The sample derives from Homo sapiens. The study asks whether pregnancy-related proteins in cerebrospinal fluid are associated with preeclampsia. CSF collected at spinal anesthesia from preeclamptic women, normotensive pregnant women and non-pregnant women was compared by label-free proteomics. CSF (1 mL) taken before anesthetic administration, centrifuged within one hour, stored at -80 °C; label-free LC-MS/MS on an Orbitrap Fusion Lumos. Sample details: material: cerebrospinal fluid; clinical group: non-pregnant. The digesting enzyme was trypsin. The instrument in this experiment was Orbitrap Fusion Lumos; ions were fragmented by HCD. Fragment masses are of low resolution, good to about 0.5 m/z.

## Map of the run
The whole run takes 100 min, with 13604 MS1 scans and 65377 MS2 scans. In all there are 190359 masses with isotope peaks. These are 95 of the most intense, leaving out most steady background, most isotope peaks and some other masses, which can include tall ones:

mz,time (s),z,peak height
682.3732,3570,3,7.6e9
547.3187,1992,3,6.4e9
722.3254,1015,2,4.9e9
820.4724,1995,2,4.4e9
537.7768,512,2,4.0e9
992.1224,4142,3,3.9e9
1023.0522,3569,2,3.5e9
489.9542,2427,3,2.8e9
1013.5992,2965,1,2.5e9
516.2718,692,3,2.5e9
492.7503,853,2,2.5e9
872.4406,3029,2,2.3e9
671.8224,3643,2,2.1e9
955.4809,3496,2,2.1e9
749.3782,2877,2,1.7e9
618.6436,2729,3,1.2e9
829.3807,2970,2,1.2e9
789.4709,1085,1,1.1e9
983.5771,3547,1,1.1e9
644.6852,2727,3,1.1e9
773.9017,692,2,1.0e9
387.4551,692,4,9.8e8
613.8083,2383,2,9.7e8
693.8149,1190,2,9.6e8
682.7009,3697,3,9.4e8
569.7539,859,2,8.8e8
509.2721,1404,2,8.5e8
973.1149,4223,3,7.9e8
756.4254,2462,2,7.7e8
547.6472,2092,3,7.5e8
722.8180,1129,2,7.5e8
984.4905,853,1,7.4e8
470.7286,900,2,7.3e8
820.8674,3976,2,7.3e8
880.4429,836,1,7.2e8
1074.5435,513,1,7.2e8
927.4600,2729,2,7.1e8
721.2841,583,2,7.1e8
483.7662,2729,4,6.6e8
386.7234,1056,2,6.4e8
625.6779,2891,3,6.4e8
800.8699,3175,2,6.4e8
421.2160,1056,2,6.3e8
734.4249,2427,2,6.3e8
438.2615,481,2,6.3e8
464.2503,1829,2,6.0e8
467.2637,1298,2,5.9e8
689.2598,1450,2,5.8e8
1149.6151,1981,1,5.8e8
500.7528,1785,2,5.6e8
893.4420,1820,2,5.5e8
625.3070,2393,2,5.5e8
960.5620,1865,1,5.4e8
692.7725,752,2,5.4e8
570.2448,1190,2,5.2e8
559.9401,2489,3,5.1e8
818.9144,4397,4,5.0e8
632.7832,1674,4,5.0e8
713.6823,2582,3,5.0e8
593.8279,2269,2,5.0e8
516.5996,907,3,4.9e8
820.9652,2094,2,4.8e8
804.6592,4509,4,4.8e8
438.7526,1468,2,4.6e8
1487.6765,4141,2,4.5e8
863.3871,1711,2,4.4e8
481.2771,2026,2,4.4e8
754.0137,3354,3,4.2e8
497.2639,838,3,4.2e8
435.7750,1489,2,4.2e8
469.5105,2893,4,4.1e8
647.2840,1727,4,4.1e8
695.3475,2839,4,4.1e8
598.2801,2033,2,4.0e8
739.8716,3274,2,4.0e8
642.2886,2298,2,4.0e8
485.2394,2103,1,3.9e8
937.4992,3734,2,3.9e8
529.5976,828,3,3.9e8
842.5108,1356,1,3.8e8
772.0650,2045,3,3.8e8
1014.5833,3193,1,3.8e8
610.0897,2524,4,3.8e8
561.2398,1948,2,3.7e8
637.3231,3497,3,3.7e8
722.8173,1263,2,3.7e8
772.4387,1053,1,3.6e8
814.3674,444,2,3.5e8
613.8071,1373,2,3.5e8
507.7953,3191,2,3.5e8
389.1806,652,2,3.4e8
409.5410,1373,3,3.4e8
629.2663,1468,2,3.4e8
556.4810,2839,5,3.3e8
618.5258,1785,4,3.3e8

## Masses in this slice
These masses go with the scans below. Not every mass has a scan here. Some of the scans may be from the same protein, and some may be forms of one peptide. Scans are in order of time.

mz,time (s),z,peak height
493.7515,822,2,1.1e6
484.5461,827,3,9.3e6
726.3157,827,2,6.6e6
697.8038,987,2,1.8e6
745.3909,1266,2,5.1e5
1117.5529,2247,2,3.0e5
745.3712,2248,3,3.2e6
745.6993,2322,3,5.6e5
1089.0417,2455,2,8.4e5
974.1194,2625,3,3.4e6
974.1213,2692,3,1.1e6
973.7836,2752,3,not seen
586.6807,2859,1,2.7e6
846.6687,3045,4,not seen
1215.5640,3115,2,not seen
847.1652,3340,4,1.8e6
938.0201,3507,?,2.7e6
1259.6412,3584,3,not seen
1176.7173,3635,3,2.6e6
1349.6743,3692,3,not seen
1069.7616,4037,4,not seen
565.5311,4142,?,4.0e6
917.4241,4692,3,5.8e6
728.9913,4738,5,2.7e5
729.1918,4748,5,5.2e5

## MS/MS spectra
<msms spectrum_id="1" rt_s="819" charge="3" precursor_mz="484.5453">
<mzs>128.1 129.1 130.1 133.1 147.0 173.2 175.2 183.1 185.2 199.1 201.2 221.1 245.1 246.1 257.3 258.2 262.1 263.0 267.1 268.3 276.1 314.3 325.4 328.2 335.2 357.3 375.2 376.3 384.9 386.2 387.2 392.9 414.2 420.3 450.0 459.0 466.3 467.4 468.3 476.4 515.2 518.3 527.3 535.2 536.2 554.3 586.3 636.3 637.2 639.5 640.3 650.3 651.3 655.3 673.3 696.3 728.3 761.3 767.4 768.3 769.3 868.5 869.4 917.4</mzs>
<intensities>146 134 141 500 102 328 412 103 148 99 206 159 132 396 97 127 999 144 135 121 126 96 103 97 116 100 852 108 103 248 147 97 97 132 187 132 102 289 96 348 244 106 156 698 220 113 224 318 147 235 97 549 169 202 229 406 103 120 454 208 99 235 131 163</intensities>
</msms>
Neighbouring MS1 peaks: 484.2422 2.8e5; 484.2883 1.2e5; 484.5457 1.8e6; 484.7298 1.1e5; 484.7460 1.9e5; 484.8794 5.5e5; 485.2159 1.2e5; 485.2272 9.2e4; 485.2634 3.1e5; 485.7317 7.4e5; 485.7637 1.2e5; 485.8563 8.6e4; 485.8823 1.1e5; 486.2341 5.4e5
Top hit: TFHEASEDC(cam)ISR - 99%
Peaks accounted for:
y1 175.2
a2 221.1
y2-NH3 245.1
b4++ 258.2
y2 262.1
b6-H2O++ 328.2
y3 375.2
y3 iso1 376.3
b3 386.2
b4 515.2
y4-NH3 518.3
y4 535.2
y4 iso1 536.2
b5 586.3
b11++ 639.5
y5 650.3
y5 iso1 651.3
b6-H2O 655.3
b6 673.3
b8 917.4

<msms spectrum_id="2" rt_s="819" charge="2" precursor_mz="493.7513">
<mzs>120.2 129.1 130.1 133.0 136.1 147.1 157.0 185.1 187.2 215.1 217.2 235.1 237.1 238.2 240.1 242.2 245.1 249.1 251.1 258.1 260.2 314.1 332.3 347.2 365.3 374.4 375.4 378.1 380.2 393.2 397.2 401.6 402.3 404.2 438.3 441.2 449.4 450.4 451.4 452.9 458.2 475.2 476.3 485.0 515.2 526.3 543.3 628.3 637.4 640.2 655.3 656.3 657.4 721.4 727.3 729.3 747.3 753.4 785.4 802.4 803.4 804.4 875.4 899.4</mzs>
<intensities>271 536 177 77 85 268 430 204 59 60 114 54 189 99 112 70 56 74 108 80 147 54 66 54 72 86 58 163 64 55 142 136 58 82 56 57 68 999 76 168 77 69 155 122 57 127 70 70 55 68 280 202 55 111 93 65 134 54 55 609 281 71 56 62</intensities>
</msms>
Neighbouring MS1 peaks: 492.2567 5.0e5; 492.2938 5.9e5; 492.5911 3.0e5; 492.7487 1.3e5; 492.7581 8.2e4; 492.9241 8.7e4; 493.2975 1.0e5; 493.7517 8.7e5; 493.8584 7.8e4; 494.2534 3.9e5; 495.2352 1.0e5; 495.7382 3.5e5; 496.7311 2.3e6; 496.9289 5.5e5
Top hit: SPFEQ(deam)HIK - 99%
Peaks accounted for:
imm F 120.2
y1-H2O 129.1
y1 147.1
a2 157.0
b2 185.1
y2-H2O 242.2
y2 260.2
b3-H2O 314.1
b3 332.3
y3-NH3 380.2
y3 397.2
y7++ 450.4
precursor-H2O++ 485.0
y4 526.3
y5-H2O 637.4
y5 655.3
b6 727.3
y6-NH3 785.4
y6 802.4
y6 iso1 803.4
y7 899.4

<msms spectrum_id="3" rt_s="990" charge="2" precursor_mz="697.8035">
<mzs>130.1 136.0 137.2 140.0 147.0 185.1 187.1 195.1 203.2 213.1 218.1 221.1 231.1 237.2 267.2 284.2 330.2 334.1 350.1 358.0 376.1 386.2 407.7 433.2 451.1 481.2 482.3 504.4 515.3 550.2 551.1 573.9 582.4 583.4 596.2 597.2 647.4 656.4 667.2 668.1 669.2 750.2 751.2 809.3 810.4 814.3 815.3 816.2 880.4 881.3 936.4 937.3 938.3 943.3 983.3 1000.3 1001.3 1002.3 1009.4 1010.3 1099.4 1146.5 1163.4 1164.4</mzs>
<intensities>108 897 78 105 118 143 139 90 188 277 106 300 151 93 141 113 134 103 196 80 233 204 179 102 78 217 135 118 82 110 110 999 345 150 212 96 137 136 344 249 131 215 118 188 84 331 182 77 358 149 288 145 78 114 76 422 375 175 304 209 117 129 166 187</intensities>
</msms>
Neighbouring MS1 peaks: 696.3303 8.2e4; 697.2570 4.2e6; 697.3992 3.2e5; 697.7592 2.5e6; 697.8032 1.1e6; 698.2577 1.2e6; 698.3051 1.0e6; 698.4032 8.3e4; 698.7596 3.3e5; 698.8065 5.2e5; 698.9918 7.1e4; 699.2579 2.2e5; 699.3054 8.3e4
Top hit: TFHEASEDCISR - 80%
Peaks accounted for:
a2 221.1
b2-H2O 231.1
b3 386.2
b4 515.3
y10++ 573.9
y11++ 647.4
y7 809.3
y7 iso1 810.4
y8 880.4
y8 iso1 881.3
y9 1009.4
y9 iso1 1010.3
y10 1146.5

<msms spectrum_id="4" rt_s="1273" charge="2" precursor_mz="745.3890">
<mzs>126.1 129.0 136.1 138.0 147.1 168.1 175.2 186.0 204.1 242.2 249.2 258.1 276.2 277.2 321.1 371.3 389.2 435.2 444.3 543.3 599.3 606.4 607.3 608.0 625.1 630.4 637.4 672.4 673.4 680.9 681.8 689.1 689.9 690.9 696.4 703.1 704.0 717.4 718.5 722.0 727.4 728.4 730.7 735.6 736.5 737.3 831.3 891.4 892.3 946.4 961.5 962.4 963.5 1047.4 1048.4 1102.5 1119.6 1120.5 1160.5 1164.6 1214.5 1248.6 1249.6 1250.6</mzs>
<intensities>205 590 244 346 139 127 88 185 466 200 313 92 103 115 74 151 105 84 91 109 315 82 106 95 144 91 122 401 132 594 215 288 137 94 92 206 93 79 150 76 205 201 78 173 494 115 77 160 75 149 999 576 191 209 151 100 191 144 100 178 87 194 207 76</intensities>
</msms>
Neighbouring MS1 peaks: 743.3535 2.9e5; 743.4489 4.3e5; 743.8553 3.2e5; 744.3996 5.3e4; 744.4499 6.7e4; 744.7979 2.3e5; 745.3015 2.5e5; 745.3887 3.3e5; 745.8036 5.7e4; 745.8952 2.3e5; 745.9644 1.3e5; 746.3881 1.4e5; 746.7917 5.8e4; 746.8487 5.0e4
Top hit: GGSDGC(cam)KTPKLIEK - 35%; else QSLMDLQERLEK - 5%
Peaks accounted for (top candidate):
y1-H2O 129.0
y1 147.1
y2-H2O 258.1
y2 276.2
y3-H2O 371.3
y3 389.2
b12++ 608.0
y5 630.4
b13++ 672.4
y6 727.4
precursor-H2O++ 736.5
b12 1214.5

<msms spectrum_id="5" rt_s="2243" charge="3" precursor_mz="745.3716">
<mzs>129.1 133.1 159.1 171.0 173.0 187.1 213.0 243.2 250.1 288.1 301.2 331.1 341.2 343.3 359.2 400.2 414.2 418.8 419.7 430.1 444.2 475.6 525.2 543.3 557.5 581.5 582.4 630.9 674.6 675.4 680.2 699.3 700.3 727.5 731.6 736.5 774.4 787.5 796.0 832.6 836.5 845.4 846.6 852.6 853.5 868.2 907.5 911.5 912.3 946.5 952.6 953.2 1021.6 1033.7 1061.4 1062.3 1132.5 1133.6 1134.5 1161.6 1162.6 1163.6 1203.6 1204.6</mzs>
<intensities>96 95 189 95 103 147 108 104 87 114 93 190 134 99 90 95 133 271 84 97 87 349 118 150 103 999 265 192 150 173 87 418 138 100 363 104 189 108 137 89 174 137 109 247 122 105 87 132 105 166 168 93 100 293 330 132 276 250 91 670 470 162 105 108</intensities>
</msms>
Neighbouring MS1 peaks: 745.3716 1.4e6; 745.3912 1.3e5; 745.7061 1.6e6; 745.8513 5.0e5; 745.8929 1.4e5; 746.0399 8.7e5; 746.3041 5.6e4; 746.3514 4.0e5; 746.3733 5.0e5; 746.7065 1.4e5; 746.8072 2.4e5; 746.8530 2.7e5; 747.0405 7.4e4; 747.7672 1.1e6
Top hit: LGC(cam)SLNQNSVPDIHGVEAPAR - 99%
Peaks accounted for:
b3 331.1
y3 343.3
b4-H2O 400.2
y4 414.2
y8++ 418.8
y9++ 475.6
y5-H2O 525.2
y5 543.3
y11++ 581.5
y12++ 630.9
y13++ 674.6
y7 699.3
y7 iso1 700.3
y14++ 731.6
y8 836.5
y16++ 852.6
b18++ 946.5
y18++ 952.6
b20-H2O++ 1021.6
y20++ 1061.4
y11 1161.6
y11 iso1 1162.6

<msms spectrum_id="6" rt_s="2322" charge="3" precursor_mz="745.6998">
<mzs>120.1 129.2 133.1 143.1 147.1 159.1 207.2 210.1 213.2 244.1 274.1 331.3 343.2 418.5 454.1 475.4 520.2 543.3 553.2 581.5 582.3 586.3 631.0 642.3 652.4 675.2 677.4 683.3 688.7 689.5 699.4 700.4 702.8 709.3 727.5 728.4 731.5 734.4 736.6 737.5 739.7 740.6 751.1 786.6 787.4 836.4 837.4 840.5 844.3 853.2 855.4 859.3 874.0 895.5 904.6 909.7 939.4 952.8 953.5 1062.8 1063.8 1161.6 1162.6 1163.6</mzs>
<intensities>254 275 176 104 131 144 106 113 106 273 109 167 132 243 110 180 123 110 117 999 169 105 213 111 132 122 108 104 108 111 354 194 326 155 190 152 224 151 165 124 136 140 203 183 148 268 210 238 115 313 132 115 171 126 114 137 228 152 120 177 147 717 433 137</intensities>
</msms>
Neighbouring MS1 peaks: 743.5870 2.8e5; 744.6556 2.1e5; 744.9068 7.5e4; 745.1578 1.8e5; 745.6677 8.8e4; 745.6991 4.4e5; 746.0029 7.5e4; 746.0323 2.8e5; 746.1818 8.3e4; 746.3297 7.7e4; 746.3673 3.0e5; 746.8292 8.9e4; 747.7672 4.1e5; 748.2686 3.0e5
Top hit: LGC(cam)SLNQ(deam)NSVPDIHGVEAPAR - 45%; else LGC(cam)SLN(deam)QNSVPDIHGVEAPAR - 30%; else LGC(cam)SLNQN(deam)SVPDIHGVEAPAR - 20%
Peaks accounted for (top candidate):
a2 143.1
b3 331.3
y3 343.2
y9++ 475.4
y5 543.3
y11++ 581.5
b11++ 586.3
y12++ 631.0
y6 642.3
y7 699.4
y14++ 731.5
precursor-H2O+++ 739.7
y8 836.4
y16++ 853.2
y17++ 909.7
y11 1161.6
y11 iso1 1162.6

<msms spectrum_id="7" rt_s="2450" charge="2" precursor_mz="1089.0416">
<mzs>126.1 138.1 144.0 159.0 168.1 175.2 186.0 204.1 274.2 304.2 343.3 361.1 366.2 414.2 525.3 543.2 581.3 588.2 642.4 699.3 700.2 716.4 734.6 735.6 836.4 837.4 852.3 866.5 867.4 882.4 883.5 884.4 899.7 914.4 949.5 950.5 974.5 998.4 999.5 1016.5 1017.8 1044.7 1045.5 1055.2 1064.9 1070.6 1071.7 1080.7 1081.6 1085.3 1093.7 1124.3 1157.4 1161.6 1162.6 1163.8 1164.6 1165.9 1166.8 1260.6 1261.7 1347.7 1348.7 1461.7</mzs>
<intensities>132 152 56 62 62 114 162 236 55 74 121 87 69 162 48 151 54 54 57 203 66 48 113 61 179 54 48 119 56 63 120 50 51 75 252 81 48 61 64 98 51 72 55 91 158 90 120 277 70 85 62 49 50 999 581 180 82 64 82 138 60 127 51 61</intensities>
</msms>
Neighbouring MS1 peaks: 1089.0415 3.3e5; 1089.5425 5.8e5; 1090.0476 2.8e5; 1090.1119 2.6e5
Against scan 5, the neutral mass is about 57.02 Da lighter. Recurring here: that scan's y3, y4, y5, y8, y11 and y11++. Moved by the same mass: that scan's b3 to 274.2, y7 to 642.4 (y6 here).
Top hit: LGCSLNQNSVPDIHGVEAPAR - 99%
Peaks accounted for:
y1 175.2
b3 274.2
y3 343.3
b4 361.1
y4 414.2
y5-H2O 525.3
y5 543.2
y11++ 581.3
b6 588.2
y6 642.4
y7 or b7-NH3 699.3
b7 716.4
y8 836.4
y8 iso1 837.4
b17++ 882.4
y9 949.5
y9 iso1 950.5
b10-H2O 998.4
b10-NH3 999.5
b10 1016.5
y11 1161.6
y11 iso1 1162.6
y12 1260.6
y12 iso1 1261.7
y13 1347.7
y13 iso1 1348.7

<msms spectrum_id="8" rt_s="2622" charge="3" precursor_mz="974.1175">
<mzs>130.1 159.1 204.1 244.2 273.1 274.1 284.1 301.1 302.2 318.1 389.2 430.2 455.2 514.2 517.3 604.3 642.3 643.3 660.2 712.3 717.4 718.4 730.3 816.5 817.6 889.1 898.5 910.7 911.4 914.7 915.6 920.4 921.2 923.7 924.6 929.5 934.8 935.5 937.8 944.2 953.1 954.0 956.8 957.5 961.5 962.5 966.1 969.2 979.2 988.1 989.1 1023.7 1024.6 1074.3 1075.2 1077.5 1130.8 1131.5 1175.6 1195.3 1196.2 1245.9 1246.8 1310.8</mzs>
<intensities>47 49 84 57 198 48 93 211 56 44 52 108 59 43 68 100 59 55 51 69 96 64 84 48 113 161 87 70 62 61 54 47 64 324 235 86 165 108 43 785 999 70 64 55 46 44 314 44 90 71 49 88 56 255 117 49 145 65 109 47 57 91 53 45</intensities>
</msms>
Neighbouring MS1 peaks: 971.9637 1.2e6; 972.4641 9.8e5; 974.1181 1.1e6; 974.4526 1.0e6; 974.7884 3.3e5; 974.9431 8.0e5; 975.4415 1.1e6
Top hit: NWETEITAQPDGGKTEN(deam)C(cam)AVLSGAANGK picked at isotope +1 - 75%; else NWETEITAQ(deam)PDGGKTENC(cam)AVLSGAANGK picked at isotope +1 - 10%
Peaks accounted for (top candidate):
y1-NH3 130.1
imm W 159.1
y2 204.1
a2 273.1
b2-NH3 284.1
b2 301.1
y3 318.1
y4 389.2
b3 430.2
b4-NH3 514.2
y6 517.3
y7 604.3
b5-H2O 642.3
b5 660.2
y8 717.4
y9 816.5
y19++ 923.7
y20++ 988.1
y21++ 1023.7
y22++ 1074.3
y23++ 1130.8
y24++ 1195.3
y25++ 1245.9

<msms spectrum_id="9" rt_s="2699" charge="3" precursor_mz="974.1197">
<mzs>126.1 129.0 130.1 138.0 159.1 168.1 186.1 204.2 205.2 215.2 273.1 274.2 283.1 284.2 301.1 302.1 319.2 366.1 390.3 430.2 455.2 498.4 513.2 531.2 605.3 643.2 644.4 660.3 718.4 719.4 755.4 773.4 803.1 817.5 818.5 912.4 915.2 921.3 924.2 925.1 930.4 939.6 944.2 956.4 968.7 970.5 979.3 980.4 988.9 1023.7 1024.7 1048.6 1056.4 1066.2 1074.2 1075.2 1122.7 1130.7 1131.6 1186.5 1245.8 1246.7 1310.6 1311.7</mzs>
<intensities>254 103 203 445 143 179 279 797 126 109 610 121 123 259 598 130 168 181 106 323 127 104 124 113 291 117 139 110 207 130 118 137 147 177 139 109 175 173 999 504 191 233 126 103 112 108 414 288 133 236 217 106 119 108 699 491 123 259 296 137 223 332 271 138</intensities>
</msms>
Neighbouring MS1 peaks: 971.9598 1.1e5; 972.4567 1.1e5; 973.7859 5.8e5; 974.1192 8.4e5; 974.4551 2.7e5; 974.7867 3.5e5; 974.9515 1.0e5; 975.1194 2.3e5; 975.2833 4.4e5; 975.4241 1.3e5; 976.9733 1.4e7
Top hit: NWETEITAQPDGGKTENC(cam)AVLSGAAN(deam)GK picked at isotope +1 - 85%
Peaks accounted for:
y1-NH3 130.1
imm W 159.1
y2-H2O 186.1
y2 204.2
a2 273.1
b2-H2O 283.1
b2-NH3 284.2
b2 301.1
y3 319.2
y4 390.3
b3 430.2
b4-H2O 513.2
b4 531.2
y7 605.3
b5 660.3
y8 718.4
b6-H2O or b14-H2O++ 755.4
b6 773.4
y9 817.5
y19++ 924.2
y21++ 1023.7
y11 1048.6
y22++ 1074.2
y23++ 1130.7
y25++ 1245.8
y26++ 1310.6

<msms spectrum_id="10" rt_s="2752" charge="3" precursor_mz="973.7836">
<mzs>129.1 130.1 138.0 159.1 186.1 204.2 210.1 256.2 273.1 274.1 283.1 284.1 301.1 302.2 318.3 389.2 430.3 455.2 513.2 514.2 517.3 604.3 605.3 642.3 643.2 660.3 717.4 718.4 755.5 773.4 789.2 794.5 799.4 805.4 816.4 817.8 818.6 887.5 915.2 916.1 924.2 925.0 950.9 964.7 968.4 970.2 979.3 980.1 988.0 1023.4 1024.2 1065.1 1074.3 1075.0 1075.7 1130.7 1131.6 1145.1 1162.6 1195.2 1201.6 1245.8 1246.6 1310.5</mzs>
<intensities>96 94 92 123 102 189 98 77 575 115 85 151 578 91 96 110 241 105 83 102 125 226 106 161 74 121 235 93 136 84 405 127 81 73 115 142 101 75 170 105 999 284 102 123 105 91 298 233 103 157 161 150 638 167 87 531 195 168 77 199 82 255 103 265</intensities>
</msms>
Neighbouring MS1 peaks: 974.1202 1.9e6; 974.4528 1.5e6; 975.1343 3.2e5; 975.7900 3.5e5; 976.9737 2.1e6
Top hit: NWETEITAQPDGGKTEN(deam)C(cam)AVLSGAANGK - 95%
Peaks accounted for:
y1-H2O 129.1
imm W 159.1
y2-H2O 186.1
y2 204.2
a2 273.1
b2-H2O 283.1
b2-NH3 284.1
b2 301.1
y3 318.3
y4 389.2
b3 430.3
b4-H2O 513.2
b4-NH3 514.2
y6 517.3
y7 604.3
y7 iso1 605.3
b5-H2O 642.3
b5 660.3
y8 717.4
y8 iso1 718.4
b14-H2O++ or b6-H2O 755.5
b6 773.4
y16++ 789.2
y9-NH3 799.4
y9 816.4
y17++ 817.8
y10 887.5
y19++ 924.2
y20++ 988.0
y21++ 1023.4
y22-H2O++ 1065.1
y22++ 1074.3
y23++ 1130.7
y12 1162.6
y24++ 1195.2
y25++ 1245.8
y26++ 1310.5

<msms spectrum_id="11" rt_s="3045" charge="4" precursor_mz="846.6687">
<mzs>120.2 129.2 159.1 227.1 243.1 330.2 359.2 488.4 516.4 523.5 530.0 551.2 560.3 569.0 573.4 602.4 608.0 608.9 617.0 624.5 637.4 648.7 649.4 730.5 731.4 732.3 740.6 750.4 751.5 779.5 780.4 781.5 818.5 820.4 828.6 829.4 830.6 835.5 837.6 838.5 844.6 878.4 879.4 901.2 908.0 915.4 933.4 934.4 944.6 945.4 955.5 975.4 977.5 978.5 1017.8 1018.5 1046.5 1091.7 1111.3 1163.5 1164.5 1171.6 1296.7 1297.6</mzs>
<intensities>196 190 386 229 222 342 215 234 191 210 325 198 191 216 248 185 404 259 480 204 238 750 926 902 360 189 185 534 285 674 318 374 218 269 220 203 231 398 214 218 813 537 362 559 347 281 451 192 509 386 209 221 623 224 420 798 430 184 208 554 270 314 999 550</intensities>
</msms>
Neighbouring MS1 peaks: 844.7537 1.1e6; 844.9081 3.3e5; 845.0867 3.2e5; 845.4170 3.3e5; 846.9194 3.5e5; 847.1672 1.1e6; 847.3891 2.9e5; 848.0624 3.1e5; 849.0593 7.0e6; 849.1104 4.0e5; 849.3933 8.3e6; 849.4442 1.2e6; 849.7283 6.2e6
Top hit: LGANGSHIPQTSSVFSIEVYPEDHSELQSVR - 99%
Peaks accounted for:
imm F 120.2
b10++ 488.4
y5 602.4
b7 637.4
y12++ 730.5
b8 750.4
b8 iso1 751.5
y7 818.5
y14++ 844.6
y15++ 901.2
y16++ 944.6
y8 955.5
b10 975.4
y17++ 1017.8
y19++ 1111.3
b12 1163.5
b12 iso1 1164.5
y11 1296.7
y11 iso1 1297.6

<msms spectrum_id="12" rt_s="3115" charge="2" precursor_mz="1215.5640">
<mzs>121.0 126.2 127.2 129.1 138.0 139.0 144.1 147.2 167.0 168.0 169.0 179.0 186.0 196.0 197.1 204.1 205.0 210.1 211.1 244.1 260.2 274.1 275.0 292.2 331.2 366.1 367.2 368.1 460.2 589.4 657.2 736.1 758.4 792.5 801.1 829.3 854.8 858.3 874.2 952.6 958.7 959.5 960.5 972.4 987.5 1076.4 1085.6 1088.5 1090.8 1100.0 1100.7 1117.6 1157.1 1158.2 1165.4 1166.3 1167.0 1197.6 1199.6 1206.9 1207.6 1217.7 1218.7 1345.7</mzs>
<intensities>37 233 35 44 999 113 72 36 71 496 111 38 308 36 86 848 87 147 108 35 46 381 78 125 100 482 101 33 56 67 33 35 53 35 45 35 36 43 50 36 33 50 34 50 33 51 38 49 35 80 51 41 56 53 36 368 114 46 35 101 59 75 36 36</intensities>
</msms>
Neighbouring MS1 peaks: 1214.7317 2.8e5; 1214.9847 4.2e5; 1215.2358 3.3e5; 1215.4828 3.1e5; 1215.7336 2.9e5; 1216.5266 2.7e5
Top hit: VPGQGSSEDDLQEEEQIEQ(deam)AIK - 98%
Peaks accounted for:
y1-H2O 129.1
y1 147.2
b2-H2O 179.0
b2 197.1
y2 260.2
y3 331.2
y4 460.2
y5 589.4
a9 829.3
y8 959.5
y8 iso1 960.5
b10 972.4
b11 1085.6
y9 1088.5
y20++ 1117.6
y21++ 1166.3
y10-H2O 1199.6
precursor-H2O++ 1206.9
y10 1217.7
y10 iso1 1218.7
y11 1345.7

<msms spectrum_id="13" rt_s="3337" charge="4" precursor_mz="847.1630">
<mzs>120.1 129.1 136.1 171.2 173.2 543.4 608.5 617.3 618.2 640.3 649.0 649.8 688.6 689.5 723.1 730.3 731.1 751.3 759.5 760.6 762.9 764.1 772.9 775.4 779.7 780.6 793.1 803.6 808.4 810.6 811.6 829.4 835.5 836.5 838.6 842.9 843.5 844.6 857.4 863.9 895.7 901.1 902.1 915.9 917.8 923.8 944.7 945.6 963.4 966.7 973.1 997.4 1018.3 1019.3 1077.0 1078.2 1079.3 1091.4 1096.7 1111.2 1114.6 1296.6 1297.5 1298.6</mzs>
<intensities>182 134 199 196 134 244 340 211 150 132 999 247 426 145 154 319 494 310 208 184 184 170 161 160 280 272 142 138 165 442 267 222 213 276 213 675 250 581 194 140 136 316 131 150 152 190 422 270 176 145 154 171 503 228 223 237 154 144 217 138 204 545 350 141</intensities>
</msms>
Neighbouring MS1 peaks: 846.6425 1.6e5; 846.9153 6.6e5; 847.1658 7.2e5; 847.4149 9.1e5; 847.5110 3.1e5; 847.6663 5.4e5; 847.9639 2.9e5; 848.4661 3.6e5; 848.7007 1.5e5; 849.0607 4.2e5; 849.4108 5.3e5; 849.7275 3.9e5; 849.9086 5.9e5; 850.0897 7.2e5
Top hit: LGAN(deam)GSHIPQTSSVFSIEVYPEDHSELQSVR picked at isotope +1 - 85%
Peaks accounted for:
imm F 120.1
imm Y 136.1
b2 171.2
y11++ 649.0
y12++ 730.3
y6 731.1
b8 751.3
b16++ 793.1
y14++ 844.6
y15++ 901.1
y16++ 944.7
b19++ 963.4
y17++ 1018.3
y30+++ 1091.4
y19++ 1111.2
y11 1296.6
y11 iso1 1297.5

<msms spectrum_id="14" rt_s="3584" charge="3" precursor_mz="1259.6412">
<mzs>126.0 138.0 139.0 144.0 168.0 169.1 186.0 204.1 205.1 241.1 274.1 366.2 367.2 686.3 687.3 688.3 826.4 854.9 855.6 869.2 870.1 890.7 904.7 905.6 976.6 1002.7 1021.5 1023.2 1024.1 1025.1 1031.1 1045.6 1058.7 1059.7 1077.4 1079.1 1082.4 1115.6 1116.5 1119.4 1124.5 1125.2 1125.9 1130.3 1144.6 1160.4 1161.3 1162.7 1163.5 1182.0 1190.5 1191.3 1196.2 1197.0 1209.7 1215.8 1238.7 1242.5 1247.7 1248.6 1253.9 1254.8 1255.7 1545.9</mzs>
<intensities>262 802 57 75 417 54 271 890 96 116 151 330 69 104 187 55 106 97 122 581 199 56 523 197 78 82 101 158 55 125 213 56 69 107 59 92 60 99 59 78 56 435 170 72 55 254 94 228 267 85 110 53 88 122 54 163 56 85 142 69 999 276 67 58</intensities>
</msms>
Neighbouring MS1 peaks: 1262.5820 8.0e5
Top hit: unidentified

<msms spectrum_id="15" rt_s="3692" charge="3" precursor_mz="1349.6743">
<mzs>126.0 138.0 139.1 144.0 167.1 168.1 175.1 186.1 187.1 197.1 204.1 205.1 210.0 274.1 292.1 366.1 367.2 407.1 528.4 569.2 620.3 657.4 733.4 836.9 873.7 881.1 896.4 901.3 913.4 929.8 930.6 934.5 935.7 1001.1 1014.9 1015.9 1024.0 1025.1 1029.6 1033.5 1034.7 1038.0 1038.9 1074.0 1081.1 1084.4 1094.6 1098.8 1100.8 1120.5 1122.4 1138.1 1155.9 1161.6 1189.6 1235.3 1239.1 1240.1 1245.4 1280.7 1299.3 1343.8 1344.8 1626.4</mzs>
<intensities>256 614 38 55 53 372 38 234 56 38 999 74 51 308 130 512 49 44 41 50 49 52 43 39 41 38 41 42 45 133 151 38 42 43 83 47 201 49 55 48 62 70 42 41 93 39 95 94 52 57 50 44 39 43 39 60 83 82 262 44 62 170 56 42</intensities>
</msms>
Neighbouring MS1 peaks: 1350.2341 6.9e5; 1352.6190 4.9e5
Top hit: EALPSWLHWDSQSHTLEGLPLDTDKGVHYISVSATR picked at isotope +1 - 90%
Peaks accounted for:
y1 175.1
y6 620.3
y7 733.4
y8 896.4
y17++ 929.8
b8 934.5
y19++ 1014.9
y9 1033.5
b18++ 1038.0
b19++ 1094.6
b9 1120.5
y11 1189.6
y33-H2O+++ 1239.1
y33+++ 1245.4

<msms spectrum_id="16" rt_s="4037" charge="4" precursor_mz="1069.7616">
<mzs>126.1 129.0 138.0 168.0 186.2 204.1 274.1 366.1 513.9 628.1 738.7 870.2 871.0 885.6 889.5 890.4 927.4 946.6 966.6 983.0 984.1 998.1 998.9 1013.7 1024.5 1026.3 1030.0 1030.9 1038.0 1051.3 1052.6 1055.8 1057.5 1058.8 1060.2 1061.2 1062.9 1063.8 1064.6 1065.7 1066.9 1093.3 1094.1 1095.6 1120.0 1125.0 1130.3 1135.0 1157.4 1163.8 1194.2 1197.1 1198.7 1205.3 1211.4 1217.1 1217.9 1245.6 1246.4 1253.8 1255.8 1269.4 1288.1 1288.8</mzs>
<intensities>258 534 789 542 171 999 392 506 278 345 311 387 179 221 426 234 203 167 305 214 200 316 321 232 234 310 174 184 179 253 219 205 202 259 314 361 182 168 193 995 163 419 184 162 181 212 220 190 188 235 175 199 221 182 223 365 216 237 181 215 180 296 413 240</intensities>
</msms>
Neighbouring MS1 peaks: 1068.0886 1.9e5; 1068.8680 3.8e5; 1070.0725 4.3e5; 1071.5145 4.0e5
Top hit: unknown

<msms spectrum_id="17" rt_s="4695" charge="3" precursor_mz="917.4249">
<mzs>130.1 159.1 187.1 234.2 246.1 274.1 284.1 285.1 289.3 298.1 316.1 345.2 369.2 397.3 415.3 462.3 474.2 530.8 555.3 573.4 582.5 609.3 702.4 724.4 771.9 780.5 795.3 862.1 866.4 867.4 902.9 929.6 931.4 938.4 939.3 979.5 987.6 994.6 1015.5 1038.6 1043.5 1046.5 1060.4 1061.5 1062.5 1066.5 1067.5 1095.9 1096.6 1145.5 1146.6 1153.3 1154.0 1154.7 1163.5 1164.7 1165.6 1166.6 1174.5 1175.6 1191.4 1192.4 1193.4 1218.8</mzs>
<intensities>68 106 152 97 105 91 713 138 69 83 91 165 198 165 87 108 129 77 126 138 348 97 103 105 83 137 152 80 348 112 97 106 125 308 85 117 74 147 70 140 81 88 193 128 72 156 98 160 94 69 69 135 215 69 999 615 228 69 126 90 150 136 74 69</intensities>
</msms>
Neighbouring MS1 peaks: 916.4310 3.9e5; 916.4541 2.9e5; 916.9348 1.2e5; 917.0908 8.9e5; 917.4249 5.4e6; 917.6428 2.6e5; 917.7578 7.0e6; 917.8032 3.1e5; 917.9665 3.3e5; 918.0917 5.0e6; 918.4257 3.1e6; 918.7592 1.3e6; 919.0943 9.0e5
Top hit: DAEEDDSLAN(deam)SSDLLKELLETGDNR - 65%; else DAEEDDSLANSSDLLKELLETGDNR picked at isotope +1 - 10%; else DAEEDDSLANSSDLLKELLETGDN(deam)R - 5%
Peaks accounted for (top candidate):
a2 159.1
b2 187.1
y2 289.3
b3-H2O 298.1
b3 316.1
b12-H2O++ 609.3
y16++ 902.9
y17++ 938.4
y19++ 1038.6
y9 1046.5
b21++ 1145.5
y21++ 1154.0
y10 or b22++ 1174.5

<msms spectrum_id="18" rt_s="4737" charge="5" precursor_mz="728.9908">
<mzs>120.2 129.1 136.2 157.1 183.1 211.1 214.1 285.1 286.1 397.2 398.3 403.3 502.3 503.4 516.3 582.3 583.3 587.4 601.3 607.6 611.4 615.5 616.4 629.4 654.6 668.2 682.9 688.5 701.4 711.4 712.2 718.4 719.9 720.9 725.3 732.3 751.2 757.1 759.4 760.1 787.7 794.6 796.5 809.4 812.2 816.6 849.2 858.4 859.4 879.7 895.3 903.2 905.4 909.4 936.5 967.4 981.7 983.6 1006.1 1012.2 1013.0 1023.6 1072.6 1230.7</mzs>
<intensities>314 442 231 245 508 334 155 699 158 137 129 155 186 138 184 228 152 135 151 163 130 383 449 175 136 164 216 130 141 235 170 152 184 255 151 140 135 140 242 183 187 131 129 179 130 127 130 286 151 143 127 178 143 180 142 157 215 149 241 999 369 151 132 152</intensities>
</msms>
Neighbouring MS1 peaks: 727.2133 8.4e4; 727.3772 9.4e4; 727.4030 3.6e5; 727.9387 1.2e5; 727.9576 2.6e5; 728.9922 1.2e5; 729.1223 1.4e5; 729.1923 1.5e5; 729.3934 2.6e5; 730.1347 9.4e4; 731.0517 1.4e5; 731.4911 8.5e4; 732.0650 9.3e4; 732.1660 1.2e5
Top hit: GVQIPLPEGINFVHEVVTNHAGFLTIGADLHFAK - 90%
Peaks accounted for:
imm F 120.2
a2 or y1-H2O 129.1
b2 157.1
y3++ 183.1
b3 285.1
y4 502.3
y5 615.5
precursor-H2O^5 725.3
y21+++ 760.1
y8 858.4
y8 iso1 859.4
y19++ 1006.1
y28+++ 1012.2
y10 1072.6

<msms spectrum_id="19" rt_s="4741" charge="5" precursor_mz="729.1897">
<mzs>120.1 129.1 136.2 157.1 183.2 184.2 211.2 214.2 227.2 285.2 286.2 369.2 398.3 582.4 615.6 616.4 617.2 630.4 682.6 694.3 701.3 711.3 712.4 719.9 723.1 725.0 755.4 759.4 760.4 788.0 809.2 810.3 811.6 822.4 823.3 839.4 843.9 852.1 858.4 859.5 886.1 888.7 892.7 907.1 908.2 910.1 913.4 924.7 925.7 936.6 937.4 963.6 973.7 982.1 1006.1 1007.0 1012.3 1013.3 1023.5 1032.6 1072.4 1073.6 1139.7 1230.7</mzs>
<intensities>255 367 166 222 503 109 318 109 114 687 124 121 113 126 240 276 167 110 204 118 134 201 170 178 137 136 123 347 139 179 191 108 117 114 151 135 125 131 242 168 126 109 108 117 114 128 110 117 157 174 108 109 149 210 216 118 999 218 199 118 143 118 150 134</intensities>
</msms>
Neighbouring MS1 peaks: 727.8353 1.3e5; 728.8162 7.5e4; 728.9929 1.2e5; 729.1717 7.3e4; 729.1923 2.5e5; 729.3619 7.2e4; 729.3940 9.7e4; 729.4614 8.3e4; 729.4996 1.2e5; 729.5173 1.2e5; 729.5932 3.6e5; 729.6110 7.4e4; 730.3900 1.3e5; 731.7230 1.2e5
Top hit: GVQIPLPEGIN(deam)FVHEVVTNHAGFLTIGADLHFAK - 30%; else GVQIPLPEGINFVHEVVTNHAGFLTIGADLHFAK picked at isotope +1 - 25%; else GVQIPLPEGINFVHEVVTN(deam)HAGFLTIGADLHFAK - 15%
Peaks accounted for (top candidate):
imm F 120.1
a2 or y1-H2O 129.1
b2 157.1
y3++ 183.2
b3 285.2
b4 398.3
y8 858.4
y8 iso1 859.5
y19++ 1006.1
y28+++ 1012.3
y10 1072.4
y10 iso1 1073.6

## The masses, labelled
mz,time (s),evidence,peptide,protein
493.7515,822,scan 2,SPFEQ(deam)HIK,FAM3C
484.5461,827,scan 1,TFHEASEDC(cam)ISR,CLEC3B
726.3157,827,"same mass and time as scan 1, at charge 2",TFHEASEDC(cam)ISR,CLEC3B
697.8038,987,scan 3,TFHEASEDCISR (uncertain),"CLEC3B, if the peptide is right"
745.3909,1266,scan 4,GGSDGC(cam)KTPKLIEK (only a guess),-
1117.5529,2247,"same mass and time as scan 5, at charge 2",LGC(cam)SLNQNSVPDIHGVEAPAR,DAG1
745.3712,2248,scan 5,LGC(cam)SLNQNSVPDIHGVEAPAR,DAG1
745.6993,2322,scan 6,LGC(cam)SLNQ(deam)NSVPDIHGVEAPAR (site uncertain),DAG1
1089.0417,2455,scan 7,LGCSLNQNSVPDIHGVEAPAR,DAG1
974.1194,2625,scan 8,NWETEITAQPDGGKTEN(deam)C(cam)AVLSGAANGK picked at isotope +1 (uncertain),CLEC3B
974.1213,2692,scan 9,NWETEITAQPDGGKTENC(cam)AVLSGAAN(deam)GK picked at isotope +1,CLEC3B
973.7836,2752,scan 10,NWETEITAQPDGGKTEN(deam)C(cam)AVLSGAANGK,CLEC3B
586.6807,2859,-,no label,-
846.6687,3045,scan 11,LGANGSHIPQTSSVFSIEVYPEDHSELQSVR,DAG1
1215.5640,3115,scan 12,VPGQGSSEDDLQEEEQIEQ(deam)AIK,SCG2
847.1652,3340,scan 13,LGAN(deam)GSHIPQTSSVFSIEVYPEDHSELQSVR picked at isotope +1,DAG1
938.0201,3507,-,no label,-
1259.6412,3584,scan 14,no label,-
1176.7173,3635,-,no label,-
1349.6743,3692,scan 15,EALPSWLHWDSQSHTLEGLPLDTDKGVHYISVSATR picked at isotope +1,DAG1
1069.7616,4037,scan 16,no label,-
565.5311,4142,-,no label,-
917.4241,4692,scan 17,DAEEDDSLAN(deam)SSDLLKELLETGDNR (modification uncertain),PENK
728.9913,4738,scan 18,GVQIPLPEGINFVHEVVTNHAGFLTIGADLHFAK,PLTP
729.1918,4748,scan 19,GVQIPLPEGIN(deam)FVHEVVTNHAGFLTIGADLHFAK (only a guess),"PLTP, if the peptide is right"

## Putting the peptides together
- Scans 1, 8, 9 and 10: 2 peptides of Tetranectin (CLEC3B, P05452). These scans cover residues 90-101 and 156-183 of its 202 residues. Scan 3 may belong here too.
- Scans 5, 6, 7, 11, 13 and 15: 3 peptides of Dystroglycan 1 (DAG1, Q14118). These scans cover residues 102-168 and 262-282 of its 895 residues.